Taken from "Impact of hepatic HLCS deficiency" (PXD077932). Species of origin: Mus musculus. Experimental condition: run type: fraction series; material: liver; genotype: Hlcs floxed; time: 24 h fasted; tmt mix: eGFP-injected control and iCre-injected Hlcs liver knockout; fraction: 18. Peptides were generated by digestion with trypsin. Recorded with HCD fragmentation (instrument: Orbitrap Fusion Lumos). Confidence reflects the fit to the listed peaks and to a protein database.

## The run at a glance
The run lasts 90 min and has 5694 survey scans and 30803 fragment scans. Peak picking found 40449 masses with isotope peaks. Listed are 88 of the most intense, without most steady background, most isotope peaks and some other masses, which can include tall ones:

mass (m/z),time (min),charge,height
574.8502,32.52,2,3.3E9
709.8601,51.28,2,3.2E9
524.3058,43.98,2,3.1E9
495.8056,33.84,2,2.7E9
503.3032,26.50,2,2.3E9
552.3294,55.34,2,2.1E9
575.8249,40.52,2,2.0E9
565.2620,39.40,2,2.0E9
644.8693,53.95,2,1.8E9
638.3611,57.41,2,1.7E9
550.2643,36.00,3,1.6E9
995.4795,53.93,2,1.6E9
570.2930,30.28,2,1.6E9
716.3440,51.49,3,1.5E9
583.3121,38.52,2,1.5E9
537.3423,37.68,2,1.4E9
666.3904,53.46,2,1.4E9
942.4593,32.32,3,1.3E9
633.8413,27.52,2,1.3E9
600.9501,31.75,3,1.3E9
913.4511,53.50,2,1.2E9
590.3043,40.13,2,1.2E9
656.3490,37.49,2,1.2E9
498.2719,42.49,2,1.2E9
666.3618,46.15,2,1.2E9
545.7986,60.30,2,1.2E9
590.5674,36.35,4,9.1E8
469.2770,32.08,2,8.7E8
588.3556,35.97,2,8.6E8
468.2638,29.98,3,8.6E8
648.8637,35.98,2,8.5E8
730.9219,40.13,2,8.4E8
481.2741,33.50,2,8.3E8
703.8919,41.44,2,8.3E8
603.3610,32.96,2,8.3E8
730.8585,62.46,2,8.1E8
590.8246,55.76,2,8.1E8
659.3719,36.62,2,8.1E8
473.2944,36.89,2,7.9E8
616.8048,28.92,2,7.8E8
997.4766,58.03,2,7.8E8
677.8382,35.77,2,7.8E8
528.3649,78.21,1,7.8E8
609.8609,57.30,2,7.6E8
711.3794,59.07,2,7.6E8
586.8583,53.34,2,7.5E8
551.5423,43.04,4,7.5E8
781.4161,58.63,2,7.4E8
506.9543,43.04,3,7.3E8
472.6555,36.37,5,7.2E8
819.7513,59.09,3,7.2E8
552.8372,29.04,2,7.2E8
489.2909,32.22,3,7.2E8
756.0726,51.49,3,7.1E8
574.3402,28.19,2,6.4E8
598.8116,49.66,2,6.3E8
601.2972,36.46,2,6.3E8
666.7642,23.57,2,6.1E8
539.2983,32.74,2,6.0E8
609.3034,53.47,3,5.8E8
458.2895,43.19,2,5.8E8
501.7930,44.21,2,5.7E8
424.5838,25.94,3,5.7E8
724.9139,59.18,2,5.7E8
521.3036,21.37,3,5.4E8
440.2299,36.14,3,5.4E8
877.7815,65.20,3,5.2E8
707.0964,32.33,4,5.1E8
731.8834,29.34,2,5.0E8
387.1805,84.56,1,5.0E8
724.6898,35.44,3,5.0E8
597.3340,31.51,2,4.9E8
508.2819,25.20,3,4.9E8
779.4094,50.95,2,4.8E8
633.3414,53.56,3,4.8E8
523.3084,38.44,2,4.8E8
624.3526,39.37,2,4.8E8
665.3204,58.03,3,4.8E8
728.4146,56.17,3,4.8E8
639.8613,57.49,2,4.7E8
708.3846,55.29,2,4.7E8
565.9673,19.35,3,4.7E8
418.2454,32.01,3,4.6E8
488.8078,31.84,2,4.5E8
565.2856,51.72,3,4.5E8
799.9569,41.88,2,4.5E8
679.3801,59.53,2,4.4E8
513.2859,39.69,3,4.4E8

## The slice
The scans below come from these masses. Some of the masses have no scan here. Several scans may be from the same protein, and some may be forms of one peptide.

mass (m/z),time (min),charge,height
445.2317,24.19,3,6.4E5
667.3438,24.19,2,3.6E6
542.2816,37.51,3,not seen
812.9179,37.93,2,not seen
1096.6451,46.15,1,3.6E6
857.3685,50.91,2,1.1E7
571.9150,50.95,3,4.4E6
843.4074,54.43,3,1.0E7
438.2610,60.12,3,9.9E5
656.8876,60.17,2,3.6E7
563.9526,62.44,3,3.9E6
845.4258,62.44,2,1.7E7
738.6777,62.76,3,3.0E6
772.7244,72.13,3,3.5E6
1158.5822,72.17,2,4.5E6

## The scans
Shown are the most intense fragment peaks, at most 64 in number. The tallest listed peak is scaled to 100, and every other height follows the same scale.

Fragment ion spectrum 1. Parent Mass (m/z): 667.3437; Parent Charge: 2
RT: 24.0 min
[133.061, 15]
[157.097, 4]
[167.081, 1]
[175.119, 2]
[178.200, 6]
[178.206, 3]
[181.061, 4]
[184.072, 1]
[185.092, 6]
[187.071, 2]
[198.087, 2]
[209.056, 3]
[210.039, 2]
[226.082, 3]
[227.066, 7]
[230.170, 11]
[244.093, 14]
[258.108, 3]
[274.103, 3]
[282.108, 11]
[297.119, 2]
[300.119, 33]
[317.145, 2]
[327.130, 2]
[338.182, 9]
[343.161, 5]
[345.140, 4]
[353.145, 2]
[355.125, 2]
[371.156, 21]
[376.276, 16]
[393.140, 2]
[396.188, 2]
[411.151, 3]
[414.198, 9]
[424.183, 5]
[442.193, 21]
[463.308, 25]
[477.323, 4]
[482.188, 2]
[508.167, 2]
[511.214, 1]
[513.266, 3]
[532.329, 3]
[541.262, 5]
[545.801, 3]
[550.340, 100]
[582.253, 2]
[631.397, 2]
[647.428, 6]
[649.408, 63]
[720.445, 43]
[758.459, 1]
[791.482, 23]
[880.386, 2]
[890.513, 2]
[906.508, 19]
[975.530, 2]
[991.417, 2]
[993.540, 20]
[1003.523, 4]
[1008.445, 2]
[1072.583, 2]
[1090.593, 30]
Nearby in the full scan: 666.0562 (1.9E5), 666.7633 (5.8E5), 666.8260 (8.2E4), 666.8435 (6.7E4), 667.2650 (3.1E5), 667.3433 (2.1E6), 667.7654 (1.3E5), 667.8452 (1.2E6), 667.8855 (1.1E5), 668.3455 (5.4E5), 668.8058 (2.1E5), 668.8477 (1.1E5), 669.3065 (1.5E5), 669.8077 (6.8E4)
Hits:
1. DQPSDAAVSSK(tmt)	0.99
From: Mitogen-activated protein kinase 9 (Mapk9, Q9WTU6)
What each peak is: 157.097: int. PS-CO | 167.081: int. PS-H2O | 185.092: int. PS | 187.071: int. DA | 226.082: b2-H2O | 227.066: b2-NH3 | 230.170: cleaved tag | 244.093: b2 | 258.108: int. DAA | 274.103: int. SDA | 282.108: int. PSD-H2O | 300.119: int. PSD | 345.140: int. SDAA | 371.156: int. PSDA | 376.276: y1 | 411.151: b4-NH3 | 442.193: int. PSDAA | 463.308: y2 | 532.329: y3-H2O | 541.262: int. PSDAAV | 545.801: y9 2+ | 550.340: y3 | 631.397: y4-H2O | 649.408: y4 | 720.445: y5 | 791.482: y6 | 906.508: y7 | 975.530: y8-H2O | 993.540: y8 | 1072.583: y9-H2O | 1090.593: y9

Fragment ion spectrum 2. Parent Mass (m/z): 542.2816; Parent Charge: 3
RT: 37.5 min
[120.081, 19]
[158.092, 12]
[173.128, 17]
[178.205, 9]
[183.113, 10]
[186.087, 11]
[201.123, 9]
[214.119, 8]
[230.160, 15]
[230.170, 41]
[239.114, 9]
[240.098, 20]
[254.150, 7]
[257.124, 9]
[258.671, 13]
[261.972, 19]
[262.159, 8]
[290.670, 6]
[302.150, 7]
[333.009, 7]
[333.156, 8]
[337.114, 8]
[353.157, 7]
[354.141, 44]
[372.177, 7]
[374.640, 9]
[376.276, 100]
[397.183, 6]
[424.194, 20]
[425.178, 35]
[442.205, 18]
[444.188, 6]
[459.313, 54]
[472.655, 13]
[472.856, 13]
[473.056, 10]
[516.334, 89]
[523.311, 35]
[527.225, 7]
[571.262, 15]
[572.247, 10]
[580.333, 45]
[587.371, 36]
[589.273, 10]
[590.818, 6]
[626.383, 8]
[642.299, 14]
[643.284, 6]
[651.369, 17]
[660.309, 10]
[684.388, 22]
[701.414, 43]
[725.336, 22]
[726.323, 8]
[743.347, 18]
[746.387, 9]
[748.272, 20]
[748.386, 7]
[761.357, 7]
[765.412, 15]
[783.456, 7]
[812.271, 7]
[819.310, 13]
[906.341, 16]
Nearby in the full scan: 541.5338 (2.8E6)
Hits:
1. QQNAFATVNAGM(ox)K(tmt)	0.99
From: Aldehyde oxidase 3 (Aox3, G3X982)
What each peak is: 120.081: immonium F | 158.092: int. NA-CO | 173.128: int. TV-CO | 183.113: int. TV-H2O | 186.087: int. NA | 201.123: int. TV | 214.119: int. VN | 230.160: y2-CH4SO 2+ | 230.170: cleaved tag | 239.114: b2-H2O | 240.098: b2-NH3 | 257.124: b2 | 258.671: y3-CH4SO 2+ | 262.159: y2 2+ | 290.670: y3 2+ | 333.156: int. NAF | 353.157: b3-H2O | 354.141: b3-NH3 | 376.276: y1 | 424.194: b4-H2O | 425.178: b4-NH3 | 442.205: b4 | 459.313: y2-CH4SO | 516.334: y3-CH4SO | 523.311: y2 | 571.262: b5-H2O | 572.247: b5-NH3 | 580.333: y3 | 587.371: y4-CH4SO | 589.273: b5 | 642.299: b6-H2O | 643.284: b6-NH3 | 651.369: y4 | 660.309: b6 | 701.414: y5-CH4SO | 743.347: b7-H2O | 748.386: y5-NH3 | 761.357: b7 | 765.412: y5

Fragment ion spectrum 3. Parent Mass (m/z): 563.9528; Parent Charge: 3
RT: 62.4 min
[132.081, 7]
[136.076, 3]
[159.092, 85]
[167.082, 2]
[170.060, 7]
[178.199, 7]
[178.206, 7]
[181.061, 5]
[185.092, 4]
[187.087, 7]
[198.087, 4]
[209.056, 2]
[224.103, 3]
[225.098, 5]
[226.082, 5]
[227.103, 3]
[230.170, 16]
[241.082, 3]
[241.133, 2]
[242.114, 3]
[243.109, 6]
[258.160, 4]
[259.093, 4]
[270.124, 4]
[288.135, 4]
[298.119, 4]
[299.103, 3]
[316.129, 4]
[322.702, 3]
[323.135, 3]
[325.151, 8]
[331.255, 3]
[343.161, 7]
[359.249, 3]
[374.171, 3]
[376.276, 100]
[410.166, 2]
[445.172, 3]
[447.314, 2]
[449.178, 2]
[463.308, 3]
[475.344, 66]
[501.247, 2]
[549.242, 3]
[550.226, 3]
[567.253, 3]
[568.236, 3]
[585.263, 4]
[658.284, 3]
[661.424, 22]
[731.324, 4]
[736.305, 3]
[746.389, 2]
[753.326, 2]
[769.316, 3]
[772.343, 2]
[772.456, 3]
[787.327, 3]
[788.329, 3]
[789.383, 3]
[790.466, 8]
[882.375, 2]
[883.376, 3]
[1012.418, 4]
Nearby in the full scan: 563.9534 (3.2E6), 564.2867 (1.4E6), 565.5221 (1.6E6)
Hits:
1. QNPSGTWEEWVK(tmt)	0.99
From: Aldehyde oxidase 3 (Aox3, G3X982)
What each peak is: 159.092: immonium W | 167.082: int. PS-H2O | 185.092: int. PS | 224.103: int. PSG-H2O | 225.098: b2-H2O | 226.082: b2-NH3 | 230.170: cleaved tag | 241.082: int. EE-H2O | 242.114: int. PSG | 243.109: b2 | 259.093: int. EE | 270.124: int. TW-H2O | 288.135: int. TW | 298.119: int. WE-H2O | 316.129: int. WE | 322.702: y3-NH3 2+ | 323.135: b3-NH3 | 343.161: int. PSGT | 359.249: y1-NH3 | 376.276: y1 | 410.166: b4-NH3 | 445.172: int. WEE | 475.344: y2 | 567.253: b6-H2O | 568.236: b6-NH3 | 585.263: b6 | 658.284: int. PSGTWE | 661.424: y3 | 753.326: b7-H2O | 772.456: y4-H2O | 790.466: y4 | 882.375: b8-H2O | 883.376: b8-H2O isotope

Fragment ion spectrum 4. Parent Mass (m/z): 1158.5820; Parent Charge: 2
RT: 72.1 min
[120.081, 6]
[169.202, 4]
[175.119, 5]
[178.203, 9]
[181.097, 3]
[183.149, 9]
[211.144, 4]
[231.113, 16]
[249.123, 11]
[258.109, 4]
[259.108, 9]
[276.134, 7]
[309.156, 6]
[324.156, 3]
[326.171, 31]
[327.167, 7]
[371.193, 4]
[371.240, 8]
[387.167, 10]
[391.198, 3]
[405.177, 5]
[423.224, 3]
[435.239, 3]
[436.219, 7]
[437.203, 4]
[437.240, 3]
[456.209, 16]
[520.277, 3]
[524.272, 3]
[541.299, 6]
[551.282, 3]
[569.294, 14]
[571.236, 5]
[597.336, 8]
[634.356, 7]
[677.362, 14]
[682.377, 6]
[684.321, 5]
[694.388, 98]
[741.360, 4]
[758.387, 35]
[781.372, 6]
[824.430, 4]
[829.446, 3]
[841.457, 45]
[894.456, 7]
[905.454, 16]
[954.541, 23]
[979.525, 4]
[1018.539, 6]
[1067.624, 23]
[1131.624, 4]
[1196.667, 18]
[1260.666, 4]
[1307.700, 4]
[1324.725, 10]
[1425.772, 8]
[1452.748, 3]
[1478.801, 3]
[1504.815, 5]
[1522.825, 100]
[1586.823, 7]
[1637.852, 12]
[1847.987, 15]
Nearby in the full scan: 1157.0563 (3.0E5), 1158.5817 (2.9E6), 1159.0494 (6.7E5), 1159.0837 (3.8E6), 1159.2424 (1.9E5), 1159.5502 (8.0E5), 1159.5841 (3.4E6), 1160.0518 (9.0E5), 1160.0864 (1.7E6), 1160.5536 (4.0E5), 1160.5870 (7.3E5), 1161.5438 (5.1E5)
Hits:
1. EFQPLDPTQELIFPPELM(ox)R	0.99
From: Aldehyde oxidase 3 (Aox3, G3X982)
What each peak is: 120.081: immonium F | 175.119: y1 | 249.123: a2 | 259.108: b2-H2O | 371.240: y3-CH4SO | 387.167: b3-H2O | 405.177: b3 | 435.239: y3 | 597.336: y5-CH4SO | 694.388: y6-CH4SO | 741.360: y6-NH3 | 758.387: y6 | 841.457: y7-CH4SO | 905.454: y7 | 954.541: y8-CH4SO | 1018.539: y8 | 1067.624: y9-CH4SO | 1131.624: y9 | 1196.667: y10-CH4SO | 1260.666: y10 | 1324.725: y11-CH4SO | 1425.772: y12-CH4SO | 1522.825: y13-CH4SO | 1586.823: y13 | 1637.852: y14-CH4SO | 1847.987: y16-CH4SO

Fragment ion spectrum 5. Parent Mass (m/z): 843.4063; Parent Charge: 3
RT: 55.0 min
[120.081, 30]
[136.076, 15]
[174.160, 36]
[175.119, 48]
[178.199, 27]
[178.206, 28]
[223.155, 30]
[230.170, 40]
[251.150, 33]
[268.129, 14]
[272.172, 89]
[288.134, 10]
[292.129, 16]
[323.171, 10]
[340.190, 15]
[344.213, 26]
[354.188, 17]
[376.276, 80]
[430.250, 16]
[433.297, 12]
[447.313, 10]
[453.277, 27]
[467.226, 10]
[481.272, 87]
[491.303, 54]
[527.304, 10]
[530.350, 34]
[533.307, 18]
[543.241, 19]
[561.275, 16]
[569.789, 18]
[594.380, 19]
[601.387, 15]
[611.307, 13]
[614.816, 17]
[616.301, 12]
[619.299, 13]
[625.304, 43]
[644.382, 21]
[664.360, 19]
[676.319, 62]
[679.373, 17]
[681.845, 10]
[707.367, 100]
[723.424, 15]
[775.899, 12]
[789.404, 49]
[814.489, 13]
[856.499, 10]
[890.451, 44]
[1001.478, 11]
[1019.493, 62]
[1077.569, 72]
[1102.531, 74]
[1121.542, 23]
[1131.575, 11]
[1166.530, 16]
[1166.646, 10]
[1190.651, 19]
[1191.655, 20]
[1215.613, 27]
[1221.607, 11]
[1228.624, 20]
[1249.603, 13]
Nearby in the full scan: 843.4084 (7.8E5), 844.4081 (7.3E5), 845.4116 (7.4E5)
Hits:
1. (tmt)-NHPEPSTEQIM(ox)ETLGGNLC(cam)R	0.99
From: Aldehyde oxidase 3 (Aox3, G3X982)
What each peak is: 175.119: y1 | 230.170: cleaved tag | 344.213: b1 | 354.188: b4 2+ | 453.277: a2 | 481.272: b2 | 543.241: int. PSTEQ | 561.275: b8 2+ | 616.301: b9-H2O 2+ | 619.299: y5 | 625.304: b9 2+ | 676.319: y6 | 679.373: a4 | 681.845: b10 2+ | 707.367: b4 | 789.404: y7 | 890.451: y8 | 1001.478: y9-H2O | 1019.493: y9 | 1102.531: y10-CH4SO | 1121.542: b8 | 1166.530: y10 | 1215.613: y11-CH4SO | 1221.607: a9 | 1249.603: b9

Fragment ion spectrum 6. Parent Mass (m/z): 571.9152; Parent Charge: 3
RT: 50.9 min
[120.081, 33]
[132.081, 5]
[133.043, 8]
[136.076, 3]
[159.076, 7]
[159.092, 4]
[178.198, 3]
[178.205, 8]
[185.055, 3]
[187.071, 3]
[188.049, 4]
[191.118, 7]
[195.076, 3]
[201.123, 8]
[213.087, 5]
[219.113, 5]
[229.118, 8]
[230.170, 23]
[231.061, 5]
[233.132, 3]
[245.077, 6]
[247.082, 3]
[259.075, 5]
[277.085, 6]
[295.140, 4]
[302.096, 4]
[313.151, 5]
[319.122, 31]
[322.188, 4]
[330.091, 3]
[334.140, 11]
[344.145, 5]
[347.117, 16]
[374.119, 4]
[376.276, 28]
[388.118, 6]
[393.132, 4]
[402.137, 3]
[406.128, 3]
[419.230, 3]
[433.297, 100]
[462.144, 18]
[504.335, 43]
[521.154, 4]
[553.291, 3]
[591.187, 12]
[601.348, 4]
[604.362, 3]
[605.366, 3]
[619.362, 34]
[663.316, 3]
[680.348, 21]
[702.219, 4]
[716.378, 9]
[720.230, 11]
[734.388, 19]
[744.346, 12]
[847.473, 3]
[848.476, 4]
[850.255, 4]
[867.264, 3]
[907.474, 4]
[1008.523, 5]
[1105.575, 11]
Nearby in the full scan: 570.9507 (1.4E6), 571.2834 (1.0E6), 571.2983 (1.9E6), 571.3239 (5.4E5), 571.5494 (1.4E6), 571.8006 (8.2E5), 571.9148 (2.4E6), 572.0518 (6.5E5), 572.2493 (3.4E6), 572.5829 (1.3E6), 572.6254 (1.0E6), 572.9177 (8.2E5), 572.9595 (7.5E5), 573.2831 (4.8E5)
Hits:
1. C(cam)WDEEM(ox)LDDAGK(tmt)	0.99
From: Aldehyde oxidase 3 (Aox3, G3X982)
What each peak is: 133.043: a1 | 159.076: int. DA-CO | 159.092: immonium W | 187.071: int. DA | 201.123: int. LD-CO | 229.118: int. LD | 230.170: cleaved tag | 231.061: int. DD | 245.077: int. DE | 259.075: int. EM(ox)-H2O | 277.085: int. EM(ox) | 302.096: int. DDA | 319.122: a2 | 344.145: int. LDD | 347.117: b2 | 374.119: int. DEE | 376.276: y1 | 388.118: int. EEM(ox)-H2O | 406.128: int. EEM(ox) | 433.297: y2 | 462.144: b3 | 504.335: y3 | 521.154: int. DEEM(ox) | 591.187: b4 | 601.348: y4-H2O | 619.362: y4 | 702.219: b5-H2O | 716.378: y5-H2O | 720.230: b5 | 734.388: y5 | 847.473: y6 | 867.264: b6

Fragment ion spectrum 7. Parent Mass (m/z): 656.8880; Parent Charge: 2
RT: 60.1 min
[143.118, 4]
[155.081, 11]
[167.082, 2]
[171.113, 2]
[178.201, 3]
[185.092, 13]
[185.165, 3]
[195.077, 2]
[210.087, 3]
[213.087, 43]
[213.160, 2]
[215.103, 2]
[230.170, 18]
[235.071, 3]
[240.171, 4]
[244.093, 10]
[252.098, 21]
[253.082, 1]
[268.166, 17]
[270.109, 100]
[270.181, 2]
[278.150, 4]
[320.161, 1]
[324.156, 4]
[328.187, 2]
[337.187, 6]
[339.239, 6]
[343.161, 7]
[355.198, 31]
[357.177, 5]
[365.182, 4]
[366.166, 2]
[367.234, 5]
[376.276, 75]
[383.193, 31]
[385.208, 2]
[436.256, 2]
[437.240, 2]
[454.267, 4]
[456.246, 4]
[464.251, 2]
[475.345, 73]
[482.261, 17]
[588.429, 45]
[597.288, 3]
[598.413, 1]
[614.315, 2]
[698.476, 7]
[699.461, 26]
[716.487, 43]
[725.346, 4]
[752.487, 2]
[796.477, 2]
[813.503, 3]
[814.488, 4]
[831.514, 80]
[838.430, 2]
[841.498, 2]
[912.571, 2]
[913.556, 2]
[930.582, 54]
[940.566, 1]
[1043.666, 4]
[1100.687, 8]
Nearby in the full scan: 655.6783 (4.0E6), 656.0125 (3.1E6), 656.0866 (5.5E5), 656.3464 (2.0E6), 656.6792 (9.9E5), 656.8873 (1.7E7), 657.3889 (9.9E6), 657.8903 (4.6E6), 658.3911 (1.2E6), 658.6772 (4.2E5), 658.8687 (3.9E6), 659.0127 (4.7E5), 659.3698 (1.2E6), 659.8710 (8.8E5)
Hits:
1. DPGLVDQLVK(tmt)	0.99
From: Serine--tRNA ligase, cytoplasmic (Sars1, P26638)
What each peak is: 143.118: int. GL-CO | 155.081: int. PG | 171.113: int. GL | 185.092: a2 | 185.165: int. LV-CO | 195.077: b2-H2O | 213.087: b2 | 213.160: int. LV | 215.103: int. VD | 230.170: cleaved tag | 244.093: int. DQ | 252.098: b3-H2O | 268.166: int. PGL | 270.109: b3 | 270.181: int. GLV | 328.187: int. LVD | 343.161: int. VDQ | 355.198: a4 | 357.177: int. DQL | 365.182: b4-H2O | 367.234: int. PGLV | 376.276: y1 | 383.193: b4 | 385.208: int. GLVD | 454.267: a5 | 456.246: int. LVDQ | 464.251: b5-H2O | 475.345: y2 | 482.261: b5 | 588.429: y3 | 597.288: b6 | 698.476: y4-H2O | 699.461: y4-NH3 | 716.487: y4 | 725.346: b7 | 813.503: y5-H2O | 814.488: y5-NH3 | 831.514: y5 | 838.430: b8 | 912.571: y6-H2O | 913.556: y6-NH3 | 930.582: y6 | 1043.666: y7 | 1100.687: y8

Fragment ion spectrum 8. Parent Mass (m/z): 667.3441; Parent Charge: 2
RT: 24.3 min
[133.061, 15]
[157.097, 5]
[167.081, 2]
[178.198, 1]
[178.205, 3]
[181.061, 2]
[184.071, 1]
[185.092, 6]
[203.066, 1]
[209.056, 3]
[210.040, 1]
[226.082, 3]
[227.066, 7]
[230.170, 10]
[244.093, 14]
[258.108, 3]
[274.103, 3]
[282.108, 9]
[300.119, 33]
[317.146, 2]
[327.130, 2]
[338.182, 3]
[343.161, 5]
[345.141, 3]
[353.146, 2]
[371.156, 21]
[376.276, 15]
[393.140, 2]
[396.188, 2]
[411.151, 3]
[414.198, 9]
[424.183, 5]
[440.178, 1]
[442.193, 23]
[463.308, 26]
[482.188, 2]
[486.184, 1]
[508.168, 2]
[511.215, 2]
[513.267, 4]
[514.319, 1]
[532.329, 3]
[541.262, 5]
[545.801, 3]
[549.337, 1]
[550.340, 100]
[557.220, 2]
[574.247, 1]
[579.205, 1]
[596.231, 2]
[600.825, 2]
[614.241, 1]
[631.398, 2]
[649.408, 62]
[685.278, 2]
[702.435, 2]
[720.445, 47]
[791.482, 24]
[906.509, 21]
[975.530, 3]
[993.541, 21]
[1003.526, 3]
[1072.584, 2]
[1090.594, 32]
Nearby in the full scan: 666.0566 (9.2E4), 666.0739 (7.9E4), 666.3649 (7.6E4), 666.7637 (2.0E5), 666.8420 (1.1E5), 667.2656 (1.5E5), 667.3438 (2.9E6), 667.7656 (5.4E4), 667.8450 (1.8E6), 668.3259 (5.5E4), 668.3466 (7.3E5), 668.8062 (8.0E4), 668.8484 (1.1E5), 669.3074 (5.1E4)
The same precursor as scan 1 and at about the same time. Recurring here: scan 1's y3, y4, y5, y6, y7, y8, y9 and y9 2+.
Hits:
1. DQPSDAAVSSK(tmt)	0.99
From: Mitogen-activated protein kinase 9 (Mapk9, Q9WTU6)
What each peak is: 157.097: int. PS-CO | 167.081: int. PS-H2O | 185.092: int. PS | 203.066: int. SD | 226.082: b2-H2O | 227.066: b2-NH3 | 230.170: cleaved tag | 244.093: b2 | 258.108: int. DAA | 274.103: int. SDA | 282.108: int. PSD-H2O | 300.119: int. PSD | 345.141: int. SDAA | 371.156: int. PSDA | 376.276: y1 | 411.151: b4-NH3 | 442.193: int. PSDAA | 463.308: y2 | 532.329: y3-H2O | 541.262: int. PSDAAV | 545.801: y9 2+ | 550.340: y3 | 596.231: b6-H2O | 600.825: y10-H2O 2+ | 614.241: b6 | 631.398: y4-H2O | 649.408: y4 | 685.278: b7 | 702.435: y5-H2O | 720.445: y5 | 791.482: y6 | 906.509: y7 | 975.530: y8-H2O | 993.541: y8 | 1072.584: y9-H2O | 1090.594: y9

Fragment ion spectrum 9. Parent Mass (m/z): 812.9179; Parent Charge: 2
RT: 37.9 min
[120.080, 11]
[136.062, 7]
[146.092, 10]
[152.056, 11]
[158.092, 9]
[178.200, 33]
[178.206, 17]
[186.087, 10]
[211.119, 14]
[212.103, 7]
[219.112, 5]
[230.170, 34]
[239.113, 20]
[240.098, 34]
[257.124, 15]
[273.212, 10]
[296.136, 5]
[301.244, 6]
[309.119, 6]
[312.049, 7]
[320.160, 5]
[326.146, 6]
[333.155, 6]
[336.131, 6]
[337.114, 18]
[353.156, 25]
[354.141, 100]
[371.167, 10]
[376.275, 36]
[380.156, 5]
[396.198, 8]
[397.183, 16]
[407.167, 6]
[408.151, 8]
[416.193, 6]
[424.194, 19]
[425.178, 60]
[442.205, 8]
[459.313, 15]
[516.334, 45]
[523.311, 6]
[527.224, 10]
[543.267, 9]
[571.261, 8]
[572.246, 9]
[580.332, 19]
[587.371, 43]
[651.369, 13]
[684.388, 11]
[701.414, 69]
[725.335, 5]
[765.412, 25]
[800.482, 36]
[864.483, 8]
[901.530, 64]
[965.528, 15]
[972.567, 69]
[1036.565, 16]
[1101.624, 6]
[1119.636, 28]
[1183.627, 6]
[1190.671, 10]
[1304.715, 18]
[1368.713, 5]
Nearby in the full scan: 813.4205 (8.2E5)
Same neutral mass as scan 2, in a different charge state and at about the same time. Shared peaks include scan 2's b2, b4, y1, y2, y3, y4 and y5.
Hits:
1. QQNAFATVNAGM(ox)K(tmt)	0.99
From: Aldehyde oxidase 3 (Aox3, G3X982)
What each peak is: 120.080: immonium F | 230.170: cleaved tag | 239.113: b2-H2O | 240.098: b2-NH3 | 257.124: b2 | 320.160: int. FAT | 333.155: int. NAF | 353.156: b3-H2O | 354.141: b3-NH3 | 371.167: b3 | 376.275: y1 | 424.194: b4-H2O | 425.178: b4-NH3 | 442.205: b4 | 459.313: y2-CH4SO | 516.334: y3-CH4SO | 523.311: y2 | 571.261: b5-H2O | 572.246: b5-NH3 | 580.332: y3 | 587.371: y4-CH4SO | 651.369: y4 | 701.414: y5-CH4SO | 765.412: y5 | 800.482: y6-CH4SO | 864.483: y6 | 901.530: y7-CH4SO | 965.528: y7 | 972.567: y8-CH4SO | 1036.565: y8 | 1119.636: y9-CH4SO | 1183.627: y9 | 1190.671: y10-CH4SO | 1304.715: y11-CH4SO | 1368.713: y11

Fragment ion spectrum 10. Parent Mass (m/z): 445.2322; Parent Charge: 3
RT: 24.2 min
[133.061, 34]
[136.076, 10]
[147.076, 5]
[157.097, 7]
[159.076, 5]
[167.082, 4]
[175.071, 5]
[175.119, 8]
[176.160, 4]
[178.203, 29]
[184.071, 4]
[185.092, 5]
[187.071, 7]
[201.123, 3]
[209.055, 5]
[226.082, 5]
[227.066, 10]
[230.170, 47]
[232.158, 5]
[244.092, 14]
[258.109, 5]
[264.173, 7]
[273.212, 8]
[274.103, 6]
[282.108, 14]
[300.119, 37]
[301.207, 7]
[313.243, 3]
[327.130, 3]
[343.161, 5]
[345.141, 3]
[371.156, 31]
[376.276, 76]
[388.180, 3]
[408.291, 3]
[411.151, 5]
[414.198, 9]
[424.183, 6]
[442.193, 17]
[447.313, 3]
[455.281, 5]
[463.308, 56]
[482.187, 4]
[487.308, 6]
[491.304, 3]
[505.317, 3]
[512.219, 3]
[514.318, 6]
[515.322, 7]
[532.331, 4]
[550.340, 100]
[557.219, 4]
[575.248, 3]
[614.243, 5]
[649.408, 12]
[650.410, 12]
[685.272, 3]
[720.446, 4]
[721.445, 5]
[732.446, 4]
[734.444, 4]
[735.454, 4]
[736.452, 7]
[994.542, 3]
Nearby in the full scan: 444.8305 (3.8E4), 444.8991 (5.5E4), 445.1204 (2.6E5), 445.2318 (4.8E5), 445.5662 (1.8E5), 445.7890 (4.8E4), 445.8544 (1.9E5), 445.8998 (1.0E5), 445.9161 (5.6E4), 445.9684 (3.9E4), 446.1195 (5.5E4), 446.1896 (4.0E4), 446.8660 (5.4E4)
Same neutral mass as scan 8, at another charge and at about the same time. Shared peaks include scan 8's b2, b6, b7, y1, y2, y3, y4 and y5.
Hits:
1. DQPSDAAVSSK(tmt)	0.99
From: Mitogen-activated protein kinase 9 (Mapk9, Q9WTU6)
What each peak is: 147.076: int. SS-CO | 157.097: int. PS-CO | 159.076: int. DA-CO | 167.082: int. PS-H2O | 175.071: int. SS | 185.092: int. PS | 187.071: int. DA | 226.082: b2-H2O | 227.066: b2-NH3 | 230.170: cleaved tag | 232.158: y2 2+ | 244.092: b2 | 258.109: int. DAA | 274.103: int. SDA | 282.108: int. PSD-H2O | 300.119: int. PSD | 345.141: int. SDAA | 371.156: int. PSDA | 376.276: y1 | 411.151: b4-NH3 | 442.193: int. PSDAA | 463.308: y2 | 532.331: y3-H2O | 550.340: y3 | 614.243: b6 | 649.408: y4 | 685.272: b7 | 720.446: y5

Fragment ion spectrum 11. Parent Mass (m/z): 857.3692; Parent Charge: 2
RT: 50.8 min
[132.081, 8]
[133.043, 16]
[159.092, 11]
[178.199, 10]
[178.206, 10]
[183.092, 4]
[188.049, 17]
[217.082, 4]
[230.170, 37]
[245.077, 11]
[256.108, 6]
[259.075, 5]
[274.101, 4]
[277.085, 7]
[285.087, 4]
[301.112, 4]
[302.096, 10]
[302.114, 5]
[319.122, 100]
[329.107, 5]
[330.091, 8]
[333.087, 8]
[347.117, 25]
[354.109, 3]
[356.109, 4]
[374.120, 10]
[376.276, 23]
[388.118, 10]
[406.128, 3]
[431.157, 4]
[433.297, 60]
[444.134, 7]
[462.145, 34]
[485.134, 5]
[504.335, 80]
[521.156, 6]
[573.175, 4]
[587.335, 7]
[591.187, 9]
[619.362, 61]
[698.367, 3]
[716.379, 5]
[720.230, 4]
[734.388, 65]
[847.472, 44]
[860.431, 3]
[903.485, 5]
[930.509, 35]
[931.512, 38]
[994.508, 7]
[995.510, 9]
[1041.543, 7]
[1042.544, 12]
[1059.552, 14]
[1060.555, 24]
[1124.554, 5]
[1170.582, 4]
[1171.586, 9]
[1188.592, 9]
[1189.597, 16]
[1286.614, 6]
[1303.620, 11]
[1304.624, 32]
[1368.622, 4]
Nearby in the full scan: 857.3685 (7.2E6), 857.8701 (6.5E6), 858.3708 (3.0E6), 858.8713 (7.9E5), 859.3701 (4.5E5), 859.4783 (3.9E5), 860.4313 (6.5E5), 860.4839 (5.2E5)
The same neutral mass as scan 6, at another charge and at about the same time. The peaks in common include scan 6's b4, b5, y1, y2, y3, y4, y5 and y6.
Hits:
1. C(cam)WDEEM(ox)LDDAGK(tmt)	0.99
From: Aldehyde oxidase 3 (Aox3, G3X982)
What each peak is: 133.043: a1 | 159.092: immonium W | 217.082: int. DE-CO | 230.170: cleaved tag | 245.077: int. DE | 259.075: int. EM(ox)-H2O | 277.085: int. EM(ox) | 302.096: int. DDA | 302.114: int. WD | 319.122: a2 | 329.107: b2-H2O | 347.117: b2 | 356.109: int. DEE-H2O | 374.120: int. DEE | 376.276: y1 | 388.118: int. EEM(ox)-H2O | 406.128: int. EEM(ox) | 431.157: int. WDE | 433.297: y2 | 444.134: b3-H2O | 462.145: b3 | 504.335: y3 | 521.156: int. DEEM(ox) | 573.175: b4-H2O | 591.187: b4 | 619.362: y4 | 716.379: y5-H2O | 720.230: b5 | 734.388: y5 | 847.472: y6 | 930.509: y7-CH4SO | 931.512: y7-CH4SO isotope | 994.508: y7 | 1059.552: y8-CH4SO | 1188.592: y9-CH4SO | 1303.620: y10-CH4SO

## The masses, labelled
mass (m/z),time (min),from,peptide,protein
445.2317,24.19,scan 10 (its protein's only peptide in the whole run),DQPSDAAVSSK(tmt),Mapk9 (rests on one peptide)
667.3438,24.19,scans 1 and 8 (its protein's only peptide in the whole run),DQPSDAAVSSK(tmt),Mapk9 (rests on one peptide)
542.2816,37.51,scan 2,QQNAFATVNAGM(ox)K(tmt),Aox3
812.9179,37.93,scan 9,QQNAFATVNAGM(ox)K(tmt),Aox3
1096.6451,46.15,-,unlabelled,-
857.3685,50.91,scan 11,C(cam)WDEEM(ox)LDDAGK(tmt),Aox3
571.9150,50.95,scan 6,C(cam)WDEEM(ox)LDDAGK(tmt),Aox3
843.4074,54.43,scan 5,(tmt)-NHPEPSTEQIM(ox)ETLGGNLC(cam)R,Aox3
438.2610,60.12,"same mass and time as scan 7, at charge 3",DPGLVDQLVK(tmt),Sars1
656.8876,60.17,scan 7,DPGLVDQLVK(tmt),Sars1
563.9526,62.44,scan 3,QNPSGTWEEWVK(tmt),Aox3
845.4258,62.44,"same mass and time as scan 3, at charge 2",QNPSGTWEEWVK(tmt),Aox3
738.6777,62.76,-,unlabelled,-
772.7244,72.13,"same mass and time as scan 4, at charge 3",EFQPLDPTQELIFPPELM(ox)R,Aox3
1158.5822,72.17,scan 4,EFQPLDPTQELIFPPELM(ox)R,Aox3

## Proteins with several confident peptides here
- Scans 2, 3, 4, 5, 6, 9 and 11: 5 peptides of Aldehyde oxidase 3 (Aox3, G3X982). These scans cover residues 134-153, 206-224, 434-446, 484-495 and 1112-1123 of its 1335 residues.